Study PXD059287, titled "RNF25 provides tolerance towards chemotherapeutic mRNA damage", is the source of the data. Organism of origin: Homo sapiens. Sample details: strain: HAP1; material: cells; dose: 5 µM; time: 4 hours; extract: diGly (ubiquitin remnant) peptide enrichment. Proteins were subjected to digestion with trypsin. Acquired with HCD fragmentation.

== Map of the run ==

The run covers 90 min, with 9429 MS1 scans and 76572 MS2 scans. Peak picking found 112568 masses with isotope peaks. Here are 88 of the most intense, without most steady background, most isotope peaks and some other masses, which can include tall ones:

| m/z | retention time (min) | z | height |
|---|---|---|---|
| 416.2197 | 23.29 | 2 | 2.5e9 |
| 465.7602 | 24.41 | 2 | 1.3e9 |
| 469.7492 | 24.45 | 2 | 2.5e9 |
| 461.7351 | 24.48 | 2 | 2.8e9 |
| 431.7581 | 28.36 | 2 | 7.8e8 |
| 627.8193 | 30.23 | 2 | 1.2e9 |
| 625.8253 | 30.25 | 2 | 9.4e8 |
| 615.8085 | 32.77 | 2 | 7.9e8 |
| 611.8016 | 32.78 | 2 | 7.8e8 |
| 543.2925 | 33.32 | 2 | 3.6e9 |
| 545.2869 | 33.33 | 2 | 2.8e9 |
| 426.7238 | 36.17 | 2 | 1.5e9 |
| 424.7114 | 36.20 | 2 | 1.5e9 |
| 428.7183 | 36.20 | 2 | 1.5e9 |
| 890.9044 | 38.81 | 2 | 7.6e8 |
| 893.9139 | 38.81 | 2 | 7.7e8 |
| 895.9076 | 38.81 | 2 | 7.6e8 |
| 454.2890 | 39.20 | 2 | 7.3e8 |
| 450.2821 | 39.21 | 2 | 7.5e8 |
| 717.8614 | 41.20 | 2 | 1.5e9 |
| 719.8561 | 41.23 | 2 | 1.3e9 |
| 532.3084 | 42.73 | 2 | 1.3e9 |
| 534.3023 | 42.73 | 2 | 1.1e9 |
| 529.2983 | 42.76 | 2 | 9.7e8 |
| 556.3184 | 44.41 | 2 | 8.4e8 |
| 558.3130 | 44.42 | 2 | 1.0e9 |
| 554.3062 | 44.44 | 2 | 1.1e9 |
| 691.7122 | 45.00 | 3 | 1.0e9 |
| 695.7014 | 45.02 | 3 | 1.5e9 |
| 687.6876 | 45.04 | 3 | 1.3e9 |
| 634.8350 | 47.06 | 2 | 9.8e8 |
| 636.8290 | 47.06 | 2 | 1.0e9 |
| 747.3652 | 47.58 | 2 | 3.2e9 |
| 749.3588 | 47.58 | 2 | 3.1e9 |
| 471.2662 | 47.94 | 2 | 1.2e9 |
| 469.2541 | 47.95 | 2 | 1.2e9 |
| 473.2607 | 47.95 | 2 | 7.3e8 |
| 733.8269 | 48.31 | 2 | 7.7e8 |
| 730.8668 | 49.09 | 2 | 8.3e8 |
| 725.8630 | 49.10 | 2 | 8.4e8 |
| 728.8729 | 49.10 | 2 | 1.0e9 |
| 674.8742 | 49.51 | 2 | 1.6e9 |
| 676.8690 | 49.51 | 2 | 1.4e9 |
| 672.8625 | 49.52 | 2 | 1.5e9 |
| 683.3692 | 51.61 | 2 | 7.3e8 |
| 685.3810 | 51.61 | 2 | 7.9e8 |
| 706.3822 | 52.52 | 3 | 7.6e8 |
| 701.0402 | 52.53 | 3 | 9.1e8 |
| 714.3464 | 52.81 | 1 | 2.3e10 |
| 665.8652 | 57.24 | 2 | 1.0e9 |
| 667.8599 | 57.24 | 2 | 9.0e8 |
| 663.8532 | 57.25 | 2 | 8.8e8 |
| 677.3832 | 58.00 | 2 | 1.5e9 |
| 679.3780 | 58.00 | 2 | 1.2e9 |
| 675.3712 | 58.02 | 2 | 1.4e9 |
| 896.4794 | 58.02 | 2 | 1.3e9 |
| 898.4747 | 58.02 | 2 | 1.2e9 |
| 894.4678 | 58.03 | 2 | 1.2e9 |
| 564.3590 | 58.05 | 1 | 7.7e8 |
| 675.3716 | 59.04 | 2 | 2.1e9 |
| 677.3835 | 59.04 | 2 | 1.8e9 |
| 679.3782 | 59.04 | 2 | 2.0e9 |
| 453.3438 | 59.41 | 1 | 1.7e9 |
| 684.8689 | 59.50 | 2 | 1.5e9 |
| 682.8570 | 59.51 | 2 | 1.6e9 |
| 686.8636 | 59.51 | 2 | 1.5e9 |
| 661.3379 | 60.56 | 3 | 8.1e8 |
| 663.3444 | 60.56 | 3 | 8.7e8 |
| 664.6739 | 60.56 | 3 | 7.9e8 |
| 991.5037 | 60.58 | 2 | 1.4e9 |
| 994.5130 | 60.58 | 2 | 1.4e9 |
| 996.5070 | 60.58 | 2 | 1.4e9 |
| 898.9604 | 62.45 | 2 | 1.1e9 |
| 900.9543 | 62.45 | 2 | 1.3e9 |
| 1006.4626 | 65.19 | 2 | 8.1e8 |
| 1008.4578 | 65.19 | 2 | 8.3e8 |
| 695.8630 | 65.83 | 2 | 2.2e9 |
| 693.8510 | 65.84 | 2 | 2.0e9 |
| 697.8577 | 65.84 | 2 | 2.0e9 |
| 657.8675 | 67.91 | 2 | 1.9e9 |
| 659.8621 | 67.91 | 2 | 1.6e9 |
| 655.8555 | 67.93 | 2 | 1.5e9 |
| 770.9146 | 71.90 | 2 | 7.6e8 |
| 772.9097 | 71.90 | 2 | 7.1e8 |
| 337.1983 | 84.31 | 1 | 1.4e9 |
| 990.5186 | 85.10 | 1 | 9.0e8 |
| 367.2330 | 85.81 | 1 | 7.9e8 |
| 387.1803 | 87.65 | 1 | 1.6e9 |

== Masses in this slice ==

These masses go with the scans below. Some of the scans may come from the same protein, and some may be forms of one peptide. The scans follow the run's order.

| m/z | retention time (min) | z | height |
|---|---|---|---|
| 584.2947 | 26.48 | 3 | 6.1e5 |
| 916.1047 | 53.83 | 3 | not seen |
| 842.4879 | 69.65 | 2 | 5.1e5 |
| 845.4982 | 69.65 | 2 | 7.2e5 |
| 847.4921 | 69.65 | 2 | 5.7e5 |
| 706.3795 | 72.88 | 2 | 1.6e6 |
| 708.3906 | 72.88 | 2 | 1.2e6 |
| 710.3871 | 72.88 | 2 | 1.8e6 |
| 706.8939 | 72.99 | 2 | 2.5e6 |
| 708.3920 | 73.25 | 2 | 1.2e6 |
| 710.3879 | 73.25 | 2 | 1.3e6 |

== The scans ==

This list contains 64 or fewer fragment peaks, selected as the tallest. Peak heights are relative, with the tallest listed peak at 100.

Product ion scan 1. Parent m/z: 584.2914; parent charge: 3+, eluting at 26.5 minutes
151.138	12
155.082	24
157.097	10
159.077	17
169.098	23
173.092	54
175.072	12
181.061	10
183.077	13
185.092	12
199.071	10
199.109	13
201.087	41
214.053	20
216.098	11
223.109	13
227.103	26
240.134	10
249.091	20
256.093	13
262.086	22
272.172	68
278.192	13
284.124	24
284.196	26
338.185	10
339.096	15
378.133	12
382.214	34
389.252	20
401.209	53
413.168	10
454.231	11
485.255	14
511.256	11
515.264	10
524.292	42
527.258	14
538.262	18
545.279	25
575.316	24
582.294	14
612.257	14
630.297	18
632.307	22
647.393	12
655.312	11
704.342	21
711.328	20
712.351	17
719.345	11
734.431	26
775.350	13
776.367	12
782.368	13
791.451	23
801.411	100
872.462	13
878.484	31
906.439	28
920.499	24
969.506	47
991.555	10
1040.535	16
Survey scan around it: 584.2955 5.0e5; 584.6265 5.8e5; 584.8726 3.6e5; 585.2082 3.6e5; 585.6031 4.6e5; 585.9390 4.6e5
Rank 1: AEAGPEGVAPAPEGEK[GG]K
ID confidence: 0.60
Could also be: AEAGPEGVAPAPEGEKK[GG] (prob. 0.40)
The doubt is over which residue is modified.
From: Hypoxia up-regulated protein 1 (HYOU1, Q9Y4L1)
Annotated peaks, taking the likeliest candidate: 389.252: y2+, 575.316: y4+, 801.411: y6+, 401.209: y6++, 872.462: y7+, 969.506: y8+, 485.255: y8++, 1040.535: y9+, 201.087: b2+, 612.257: b7+, 711.328: b8+, 782.368: b9+, 183.077: b2-H2O+, 173.092: a2+, 240.134: int APA, 284.124: int GPE, 413.168: int PEGE, 454.231: int PEGVA

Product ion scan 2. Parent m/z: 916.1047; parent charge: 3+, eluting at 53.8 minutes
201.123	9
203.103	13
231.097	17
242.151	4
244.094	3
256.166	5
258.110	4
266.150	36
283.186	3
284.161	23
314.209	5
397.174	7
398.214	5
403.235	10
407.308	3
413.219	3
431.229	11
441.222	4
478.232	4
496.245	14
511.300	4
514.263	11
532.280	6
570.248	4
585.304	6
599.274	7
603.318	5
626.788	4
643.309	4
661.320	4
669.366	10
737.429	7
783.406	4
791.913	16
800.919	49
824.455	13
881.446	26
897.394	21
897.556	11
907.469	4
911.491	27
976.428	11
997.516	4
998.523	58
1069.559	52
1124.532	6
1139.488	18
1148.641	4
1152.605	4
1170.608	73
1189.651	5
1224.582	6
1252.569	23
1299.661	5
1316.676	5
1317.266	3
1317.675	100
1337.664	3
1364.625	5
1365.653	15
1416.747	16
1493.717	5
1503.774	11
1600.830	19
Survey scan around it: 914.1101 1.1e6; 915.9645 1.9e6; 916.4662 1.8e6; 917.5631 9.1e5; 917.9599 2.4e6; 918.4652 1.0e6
Rank 1: SYIDR[Label:13C(6)15N(4)]DSEYLLQENEPDGTLDQK[Label:13C(6)15N(2)]
ID confidence: 0.98
From: ATP-dependent DNA/RNA helicase DHX36 (DHX36, Q9H2U1)
Annotated peaks: 283.186: y2+, 398.214: y3+, 511.300: y4+, 669.366: y6+, 881.446: y8+, 441.222: y8++, 1124.532: y10+, 976.428: b8+, 1139.488: b9+, 570.248: b9++, 1252.569: b10+, 626.788: b10++, 1365.653: b11+, 1493.717: b12+, 1224.582: a10+, 1337.664: a11+

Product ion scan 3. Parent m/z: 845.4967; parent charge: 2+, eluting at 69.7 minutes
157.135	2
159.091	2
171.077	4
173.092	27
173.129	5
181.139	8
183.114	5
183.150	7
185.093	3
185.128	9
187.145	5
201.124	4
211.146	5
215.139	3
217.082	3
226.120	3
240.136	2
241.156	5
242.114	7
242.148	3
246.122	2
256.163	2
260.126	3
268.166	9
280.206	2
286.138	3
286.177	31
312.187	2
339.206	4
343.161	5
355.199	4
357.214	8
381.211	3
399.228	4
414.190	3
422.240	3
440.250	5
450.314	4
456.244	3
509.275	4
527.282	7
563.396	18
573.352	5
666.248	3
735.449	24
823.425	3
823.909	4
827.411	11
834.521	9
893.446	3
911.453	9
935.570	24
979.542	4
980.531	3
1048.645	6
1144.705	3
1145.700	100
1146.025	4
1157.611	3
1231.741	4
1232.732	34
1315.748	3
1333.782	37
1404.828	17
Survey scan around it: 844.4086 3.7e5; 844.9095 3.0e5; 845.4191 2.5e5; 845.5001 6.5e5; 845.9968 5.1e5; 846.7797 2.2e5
Rank 1: TALATSPITVGDLGIVR[Label:13C(6)]
ID confidence: 0.99
From: Probable splicing factor YJU2B (YJU2B, P13994)
Annotated peaks: 181.139: y1+, 280.206: y2+, 450.314: y4+, 563.396: y5+, 735.449: y7+, 834.521: y8+, 935.570: y9+, 1048.645: y10+, 1145.700: y11+, 573.352: y11++, 1232.732: y12+, 1333.782: y13+, 1404.828: y14+, 173.092: b2+, 286.177: b3+, 357.214: b4+, 268.166: b3-H2O+, 339.206: b4-H2O+, 440.250: b5-H2O+, 527.282: b6-H2O+, 157.135: int AL-CO, 173.129: int TV-CO, 183.114: int TV-H2O, 183.150: int PI-CO, 185.093: int SP, 185.128: int AL, 187.145: int IT-CO, 201.124: int TV, 211.146: int PI, 215.139: int IT, 242.114: int ATS-H2O, 260.126: int ATS, 286.138: int TSP, 343.161: int GDLG, 399.228: int TSPI

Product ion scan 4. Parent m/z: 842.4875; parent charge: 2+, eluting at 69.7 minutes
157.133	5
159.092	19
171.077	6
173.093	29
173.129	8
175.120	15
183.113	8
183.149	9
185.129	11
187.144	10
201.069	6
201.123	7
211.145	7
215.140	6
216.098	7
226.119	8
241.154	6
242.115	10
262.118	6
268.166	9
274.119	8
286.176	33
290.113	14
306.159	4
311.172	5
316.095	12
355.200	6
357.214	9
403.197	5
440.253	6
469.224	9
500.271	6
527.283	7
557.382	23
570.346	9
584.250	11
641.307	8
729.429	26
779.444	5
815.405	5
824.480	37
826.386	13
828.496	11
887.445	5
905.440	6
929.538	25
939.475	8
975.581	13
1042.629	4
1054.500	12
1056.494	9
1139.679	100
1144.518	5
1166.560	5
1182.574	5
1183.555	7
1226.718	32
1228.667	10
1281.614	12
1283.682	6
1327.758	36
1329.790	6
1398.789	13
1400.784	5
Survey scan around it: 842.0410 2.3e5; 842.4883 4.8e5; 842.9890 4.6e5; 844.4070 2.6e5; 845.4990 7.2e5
Against scan 3, the neutral mass is about 6.02 Da lighter. Recurring here: that scan's b2+, b3+ and b4+. Shifted by that mass: scan 3's y1+ to 175.120, y5+ to 557.382, y7+ to 729.429, y8+ to 828.496, y9+ to 929.538.
Rank 1: TALATSPITVGDLGIVR
ID confidence: 0.99
From: Probable splicing factor YJU2B (YJU2B, P13994)
Annotated peaks: 175.120: y1+, 557.382: y5+, 729.429: y7+, 828.496: y8+, 929.538: y9+, 1042.629: y10+, 1139.679: y11+, 570.346: y11++, 1226.718: y12+, 1327.758: y13+, 1398.789: y14+, 173.093: b2+, 286.176: b3+, 357.214: b4+, 268.166: b3-H2O+, 440.253: b5-H2O+, 527.283: b6-H2O+, 157.133: int AL-CO, 173.129: int TV-CO, 183.113: int TV-H2O, 183.149: int PI-CO, 185.129: int AL, 187.144: int IT-CO, 201.123: int TV, 211.145: int PI, 215.140: int IT

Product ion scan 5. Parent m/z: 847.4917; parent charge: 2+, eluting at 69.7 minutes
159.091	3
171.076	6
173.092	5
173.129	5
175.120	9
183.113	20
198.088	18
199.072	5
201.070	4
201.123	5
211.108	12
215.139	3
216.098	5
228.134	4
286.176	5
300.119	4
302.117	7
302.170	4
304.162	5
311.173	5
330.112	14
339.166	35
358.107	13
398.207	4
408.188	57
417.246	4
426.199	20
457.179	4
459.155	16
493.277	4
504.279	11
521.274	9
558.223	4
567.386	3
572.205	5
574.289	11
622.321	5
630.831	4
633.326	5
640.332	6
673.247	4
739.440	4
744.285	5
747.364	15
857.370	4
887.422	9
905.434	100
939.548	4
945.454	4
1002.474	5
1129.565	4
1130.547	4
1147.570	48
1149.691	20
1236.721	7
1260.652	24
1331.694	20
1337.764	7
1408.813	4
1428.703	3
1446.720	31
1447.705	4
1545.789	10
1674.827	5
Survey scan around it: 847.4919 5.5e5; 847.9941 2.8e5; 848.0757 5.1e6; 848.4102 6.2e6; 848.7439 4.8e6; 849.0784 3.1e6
Compared with scan 4, this peptide measures about 10.01 Da heavier. Shared peaks include scan 4's b2+ and b3+. Shifted by that mass: scan 4's y5+ to 567.386, y7+ to 739.440, y9+ to 939.548, y11+ to 1149.691, y12+ to 1236.721.
Rank 1: TALATSPITVGDLGIVR[Label:13C(6)15N(4)]
ID confidence: 0.90
From: Probable splicing factor YJU2B (YJU2B, P13994)
Annotated peaks: 567.386: y5+, 739.440: y7+, 939.548: y9+, 1149.691: y11+, 1236.721: y12+, 1337.764: y13+, 1408.813: y14+, 173.092: b2+, 286.176: b3+

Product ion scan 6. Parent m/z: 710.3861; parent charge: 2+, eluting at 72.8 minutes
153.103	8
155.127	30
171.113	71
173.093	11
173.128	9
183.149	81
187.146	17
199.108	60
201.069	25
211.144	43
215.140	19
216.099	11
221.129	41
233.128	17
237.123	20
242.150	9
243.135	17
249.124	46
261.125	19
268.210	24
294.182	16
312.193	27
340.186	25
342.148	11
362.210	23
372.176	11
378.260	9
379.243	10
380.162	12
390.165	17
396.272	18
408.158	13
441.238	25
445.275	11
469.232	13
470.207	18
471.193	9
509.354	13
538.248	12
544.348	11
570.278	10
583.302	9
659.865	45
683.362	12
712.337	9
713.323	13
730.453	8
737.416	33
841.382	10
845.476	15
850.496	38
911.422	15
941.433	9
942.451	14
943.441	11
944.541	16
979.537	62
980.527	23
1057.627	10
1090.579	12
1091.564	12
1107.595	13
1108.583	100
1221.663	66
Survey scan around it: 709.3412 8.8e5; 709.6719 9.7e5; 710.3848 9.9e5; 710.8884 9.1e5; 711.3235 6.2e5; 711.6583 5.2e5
Rank 1: TPLEELC[+125.0477]LQIK[+8.0142]
ID confidence: 0.90
From: ATP-dependent DNA/RNA helicase DHX36 (DHX36, Q9H2U1)
Annotated peaks: 155.127: y1+, 268.210: y2+, 396.272: y3+, 509.354: y4+, 737.416: y5+, 850.496: y6+, 979.537: y7+, 1108.583: y8+, 1221.663: y9+, 659.865: y10++, 199.108: b2+, 312.193: b3+, 441.238: b4+, 570.278: b5+, 683.362: b6+, 911.422: b7+, 378.260: y3-H2O+, 379.243: y3-NH3+, 1090.579: y8-H2O+, 1091.564: y8-NH3+, 294.182: b3-H2O+, 171.113: a2+, 183.149: int PL-CO, 211.144: int PL, 215.140: int LE-CO, 242.150: int LQ, 243.135: int LE, 340.186: int PLE, 342.148: int LC[+125.0477], 372.176: int LEE, 469.232: int PLEE, 470.207: int C[+125.0477]LQ, 471.193: int ELC[+125.0477]

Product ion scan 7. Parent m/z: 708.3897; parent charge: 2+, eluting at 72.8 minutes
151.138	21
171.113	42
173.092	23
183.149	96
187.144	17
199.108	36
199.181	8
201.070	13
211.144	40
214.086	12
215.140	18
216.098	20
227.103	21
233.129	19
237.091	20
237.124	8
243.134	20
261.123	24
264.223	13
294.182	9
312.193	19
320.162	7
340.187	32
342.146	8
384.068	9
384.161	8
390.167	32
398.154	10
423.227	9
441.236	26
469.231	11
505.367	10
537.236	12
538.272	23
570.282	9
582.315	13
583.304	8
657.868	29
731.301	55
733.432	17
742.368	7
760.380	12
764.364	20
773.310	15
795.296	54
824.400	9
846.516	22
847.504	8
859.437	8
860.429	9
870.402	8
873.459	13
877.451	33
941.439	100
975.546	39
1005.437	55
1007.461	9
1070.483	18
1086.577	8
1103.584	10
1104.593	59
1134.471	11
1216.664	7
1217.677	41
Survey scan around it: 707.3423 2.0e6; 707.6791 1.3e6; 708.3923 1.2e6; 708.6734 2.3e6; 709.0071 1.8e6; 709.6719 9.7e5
Compared with scan 6, this peptide measures about 3.99 Da lighter. Recurring here: that scan's b2+, b3+, b4+ and b5+. Shifted by that mass: that scan's y1+ to 151.138, y2+ to 264.223, y4+ to 505.367, y5+ to 733.432, y6+ to 846.516.
Rank 1: TPLEELC[+125.0477]LQIK[+4.0251]
ID confidence: 0.90
From: ATP-dependent DNA/RNA helicase DHX36 (DHX36, Q9H2U1)
Annotated peaks: 151.138: y1+, 264.223: y2+, 505.367: y4+, 733.432: y5+, 846.516: y6+, 975.546: y7+, 1104.593: y8+, 1217.677: y9+, 657.868: y10++, 199.108: b2+, 312.193: b3+, 441.236: b4+, 570.282: b5+, 1086.577: y8-H2O+, 294.182: b3-H2O+, 423.227: b4-H2O+, 171.113: a2+, 340.187: int PLE, 469.231: int PLEE, 582.315: int PLEEL

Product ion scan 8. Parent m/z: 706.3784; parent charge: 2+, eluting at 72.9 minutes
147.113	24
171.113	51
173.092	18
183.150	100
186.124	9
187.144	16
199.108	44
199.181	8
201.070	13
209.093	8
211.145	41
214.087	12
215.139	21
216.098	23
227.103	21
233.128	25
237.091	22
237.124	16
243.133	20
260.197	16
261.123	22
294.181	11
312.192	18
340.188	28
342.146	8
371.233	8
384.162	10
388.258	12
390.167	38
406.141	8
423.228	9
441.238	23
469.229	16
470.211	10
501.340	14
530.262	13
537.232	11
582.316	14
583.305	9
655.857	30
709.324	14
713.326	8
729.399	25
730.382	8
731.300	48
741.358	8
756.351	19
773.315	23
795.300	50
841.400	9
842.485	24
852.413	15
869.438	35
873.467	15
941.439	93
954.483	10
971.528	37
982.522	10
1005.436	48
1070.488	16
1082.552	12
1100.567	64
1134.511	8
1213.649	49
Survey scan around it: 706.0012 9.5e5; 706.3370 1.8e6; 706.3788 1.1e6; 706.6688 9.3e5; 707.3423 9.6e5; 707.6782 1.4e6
Compared with scan 7, this peptide measures about 4.02 Da lighter. The peaks in common include that scan's b2+, b3+ and b4+. Moved by the same mass: that scan's y1+ to 147.113, y2+ to 260.197, y4+ to 501.340, y5+ to 729.399, y6+ to 842.485.
Rank 1: TPLEELC[+125.0477]LQIK
ID confidence: 0.90
From: ATP-dependent DNA/RNA helicase DHX36 (DHX36, Q9H2U1)
Annotated peaks: 147.113: y1+, 260.197: y2+, 388.258: y3+, 501.340: y4+, 729.399: y5+, 842.485: y6+, 971.528: y7+, 1100.567: y8+, 1213.649: y9+, 655.857: y10++, 199.108: b2+, 312.192: b3+, 441.238: b4+, 371.233: y3-NH3+, 954.483: y7-NH3+, 1082.552: y8-H2O+, 294.181: b3-H2O+, 423.228: b4-H2O+, 171.113: a2+, 340.188: int PLE, 469.229: int PLEE, 470.211: int C[+125.0477]LQ, 582.316: int PLEEL

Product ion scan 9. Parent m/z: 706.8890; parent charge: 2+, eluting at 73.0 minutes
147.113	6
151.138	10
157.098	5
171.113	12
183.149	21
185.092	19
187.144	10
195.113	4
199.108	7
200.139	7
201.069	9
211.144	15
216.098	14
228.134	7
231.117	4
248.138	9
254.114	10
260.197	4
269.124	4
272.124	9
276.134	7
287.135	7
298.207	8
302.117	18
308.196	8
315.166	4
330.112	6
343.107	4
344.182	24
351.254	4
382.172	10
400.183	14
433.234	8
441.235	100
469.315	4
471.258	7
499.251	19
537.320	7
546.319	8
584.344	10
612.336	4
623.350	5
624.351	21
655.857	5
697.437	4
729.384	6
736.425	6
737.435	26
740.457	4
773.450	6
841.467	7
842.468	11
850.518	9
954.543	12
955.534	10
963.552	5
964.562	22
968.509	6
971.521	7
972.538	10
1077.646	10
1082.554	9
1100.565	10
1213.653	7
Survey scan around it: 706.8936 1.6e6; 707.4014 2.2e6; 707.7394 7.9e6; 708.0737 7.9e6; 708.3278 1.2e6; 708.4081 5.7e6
Rank 1: TPLEELC[+125.0477]LQIK at M+1
ID confidence: 0.85
Could also be: something unlisted (prob. 0.15)
From: ATP-dependent DNA/RNA helicase DHX36 (DHX36, Q9H2U1)
Annotated peaks: 147.113: y1+, 260.197: y2+, 971.521: y7+, 1100.565: y8+, 1213.653: y9+, 655.857: y10++, 199.108: b2+, 441.235: b4+, 1082.554: y8-H2O+, 171.113: a2+

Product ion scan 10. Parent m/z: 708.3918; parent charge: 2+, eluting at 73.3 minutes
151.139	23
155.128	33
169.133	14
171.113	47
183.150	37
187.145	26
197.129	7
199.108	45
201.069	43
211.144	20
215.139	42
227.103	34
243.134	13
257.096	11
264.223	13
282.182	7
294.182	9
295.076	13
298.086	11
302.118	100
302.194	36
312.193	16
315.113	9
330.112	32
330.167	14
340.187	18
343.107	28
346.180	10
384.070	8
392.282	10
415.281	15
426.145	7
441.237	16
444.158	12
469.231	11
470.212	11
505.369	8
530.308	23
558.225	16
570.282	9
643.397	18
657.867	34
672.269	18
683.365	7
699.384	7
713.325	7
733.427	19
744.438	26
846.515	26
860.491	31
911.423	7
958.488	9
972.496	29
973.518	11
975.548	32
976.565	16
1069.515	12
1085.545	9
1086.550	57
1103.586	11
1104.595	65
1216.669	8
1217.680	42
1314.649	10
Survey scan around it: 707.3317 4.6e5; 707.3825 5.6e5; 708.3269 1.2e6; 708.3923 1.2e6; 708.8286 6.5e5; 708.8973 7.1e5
Same precursor as scan 7 and at about the same time. Recurring here: scan 7's y2+, y4+, y5+, y6+, y7+, y8+, y9+ and y10++.
Rank 1: TPLEELC[+125.0477]LQIK[+4.0251]
ID confidence: 0.90
From: ATP-dependent DNA/RNA helicase DHX36 (DHX36, Q9H2U1)
Annotated peaks: 151.139: y1+, 264.223: y2+, 392.282: y3+, 505.369: y4+, 733.427: y5+, 846.515: y6+, 975.548: y7+, 1104.595: y8+, 1217.680: y9+, 657.867: y10++, 199.108: b2+, 312.193: b3+, 441.237: b4+, 570.282: b5+, 683.365: b6+, 911.423: b7+, 294.182: b3-H2O+, 171.113: a2+, 699.384: prec-H2O++, 340.187: int PLE, 469.231: int PLEE, 470.212: int C[+125.0477]LQ

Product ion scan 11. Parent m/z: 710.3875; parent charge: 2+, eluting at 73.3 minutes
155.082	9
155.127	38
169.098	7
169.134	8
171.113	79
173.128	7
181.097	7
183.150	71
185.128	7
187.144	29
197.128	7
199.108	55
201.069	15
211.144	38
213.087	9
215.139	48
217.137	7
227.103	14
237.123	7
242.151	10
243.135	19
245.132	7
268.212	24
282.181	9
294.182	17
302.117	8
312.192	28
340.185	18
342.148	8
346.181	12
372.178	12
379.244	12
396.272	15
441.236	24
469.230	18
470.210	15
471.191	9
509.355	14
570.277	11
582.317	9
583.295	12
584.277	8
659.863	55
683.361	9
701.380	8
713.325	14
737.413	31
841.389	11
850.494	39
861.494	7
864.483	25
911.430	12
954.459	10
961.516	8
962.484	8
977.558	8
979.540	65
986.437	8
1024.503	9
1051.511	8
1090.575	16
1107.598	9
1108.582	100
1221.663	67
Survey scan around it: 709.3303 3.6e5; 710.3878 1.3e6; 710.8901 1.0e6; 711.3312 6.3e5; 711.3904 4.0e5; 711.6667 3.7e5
The same precursor as scan 6 and at about the same time. Recurring here: that scan's y3+, y4+, y5+, y6+, y7+, y8+, y9+ and y10++.
Rank 1: TPLEELC[+125.0477]LQIK[+8.0142]
ID confidence: 0.90
From: ATP-dependent DNA/RNA helicase DHX36 (DHX36, Q9H2U1)
Annotated peaks: 155.127: y1+, 268.212: y2+, 396.272: y3+, 509.355: y4+, 737.413: y5+, 850.494: y6+, 979.540: y7+, 1108.582: y8+, 1221.663: y9+, 659.863: y10++, 199.108: b2+, 312.192: b3+, 441.236: b4+, 570.277: b5+, 683.361: b6+, 1024.503: b8+, 379.244: y3-NH3+, 1090.575: y8-H2O+, 181.097: b2-H2O+, 294.182: b3-H2O+, 171.113: a2+, 701.380: prec-H2O++, 183.150: int PL-CO, 211.144: int PL, 215.139: int LE-CO, 242.151: int LQ, 243.135: int LE, 340.185: int PLE, 342.148: int LC[+125.0477], 372.178: int LEE, 469.230: int PLEE, 470.210: int C[+125.0477]LQ, 471.191: int ELC[+125.0477], 582.317: int PLEEL, 583.295: int LC[+125.0477]LQ, 584.277: int ELC[+125.0477]L

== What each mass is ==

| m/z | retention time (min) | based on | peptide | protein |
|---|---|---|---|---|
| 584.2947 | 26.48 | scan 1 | AEAGPEGVAPAPEGEK[GG]K (site uncertain) | HYOU1 |
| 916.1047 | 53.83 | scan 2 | SYIDR[Label:13C(6)15N(4)]DSEYLLQENEPDGTLDQK[Label:13C(6)15N(2)] | DHX36 |
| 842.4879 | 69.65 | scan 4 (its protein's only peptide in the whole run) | TALATSPITVGDLGIVR | YJU2B (rests on one peptide) |
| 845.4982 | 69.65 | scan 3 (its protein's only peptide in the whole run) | TALATSPITVGDLGIVR[Label:13C(6)] | YJU2B (rests on one peptide) |
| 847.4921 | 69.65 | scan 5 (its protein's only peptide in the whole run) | TALATSPITVGDLGIVR[Label:13C(6)15N(4)] | YJU2B (rests on one peptide) |
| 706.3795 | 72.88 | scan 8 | TPLEELC[+125.0477]LQIK | DHX36 |
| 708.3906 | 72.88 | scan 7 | TPLEELC[+125.0477]LQIK[+4.0251] | DHX36 |
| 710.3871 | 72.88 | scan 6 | TPLEELC[+125.0477]LQIK[+8.0142] | DHX36 |
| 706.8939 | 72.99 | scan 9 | TPLEELC[+125.0477]LQIK at M+1 | DHX36 |
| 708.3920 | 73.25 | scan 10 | TPLEELC[+125.0477]LQIK[+4.0251] | DHX36 |
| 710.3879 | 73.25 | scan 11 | TPLEELC[+125.0477]LQIK[+8.0142] | DHX36 |

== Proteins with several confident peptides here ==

- Scans 2, 6, 7, 8, 9, 10 and 11: 2 peptides of ATP-dependent DNA/RNA helicase DHX36 (DHX36, Q9H2U1). These scans cover residues 161-183 and 634-644 of its 1008 residues.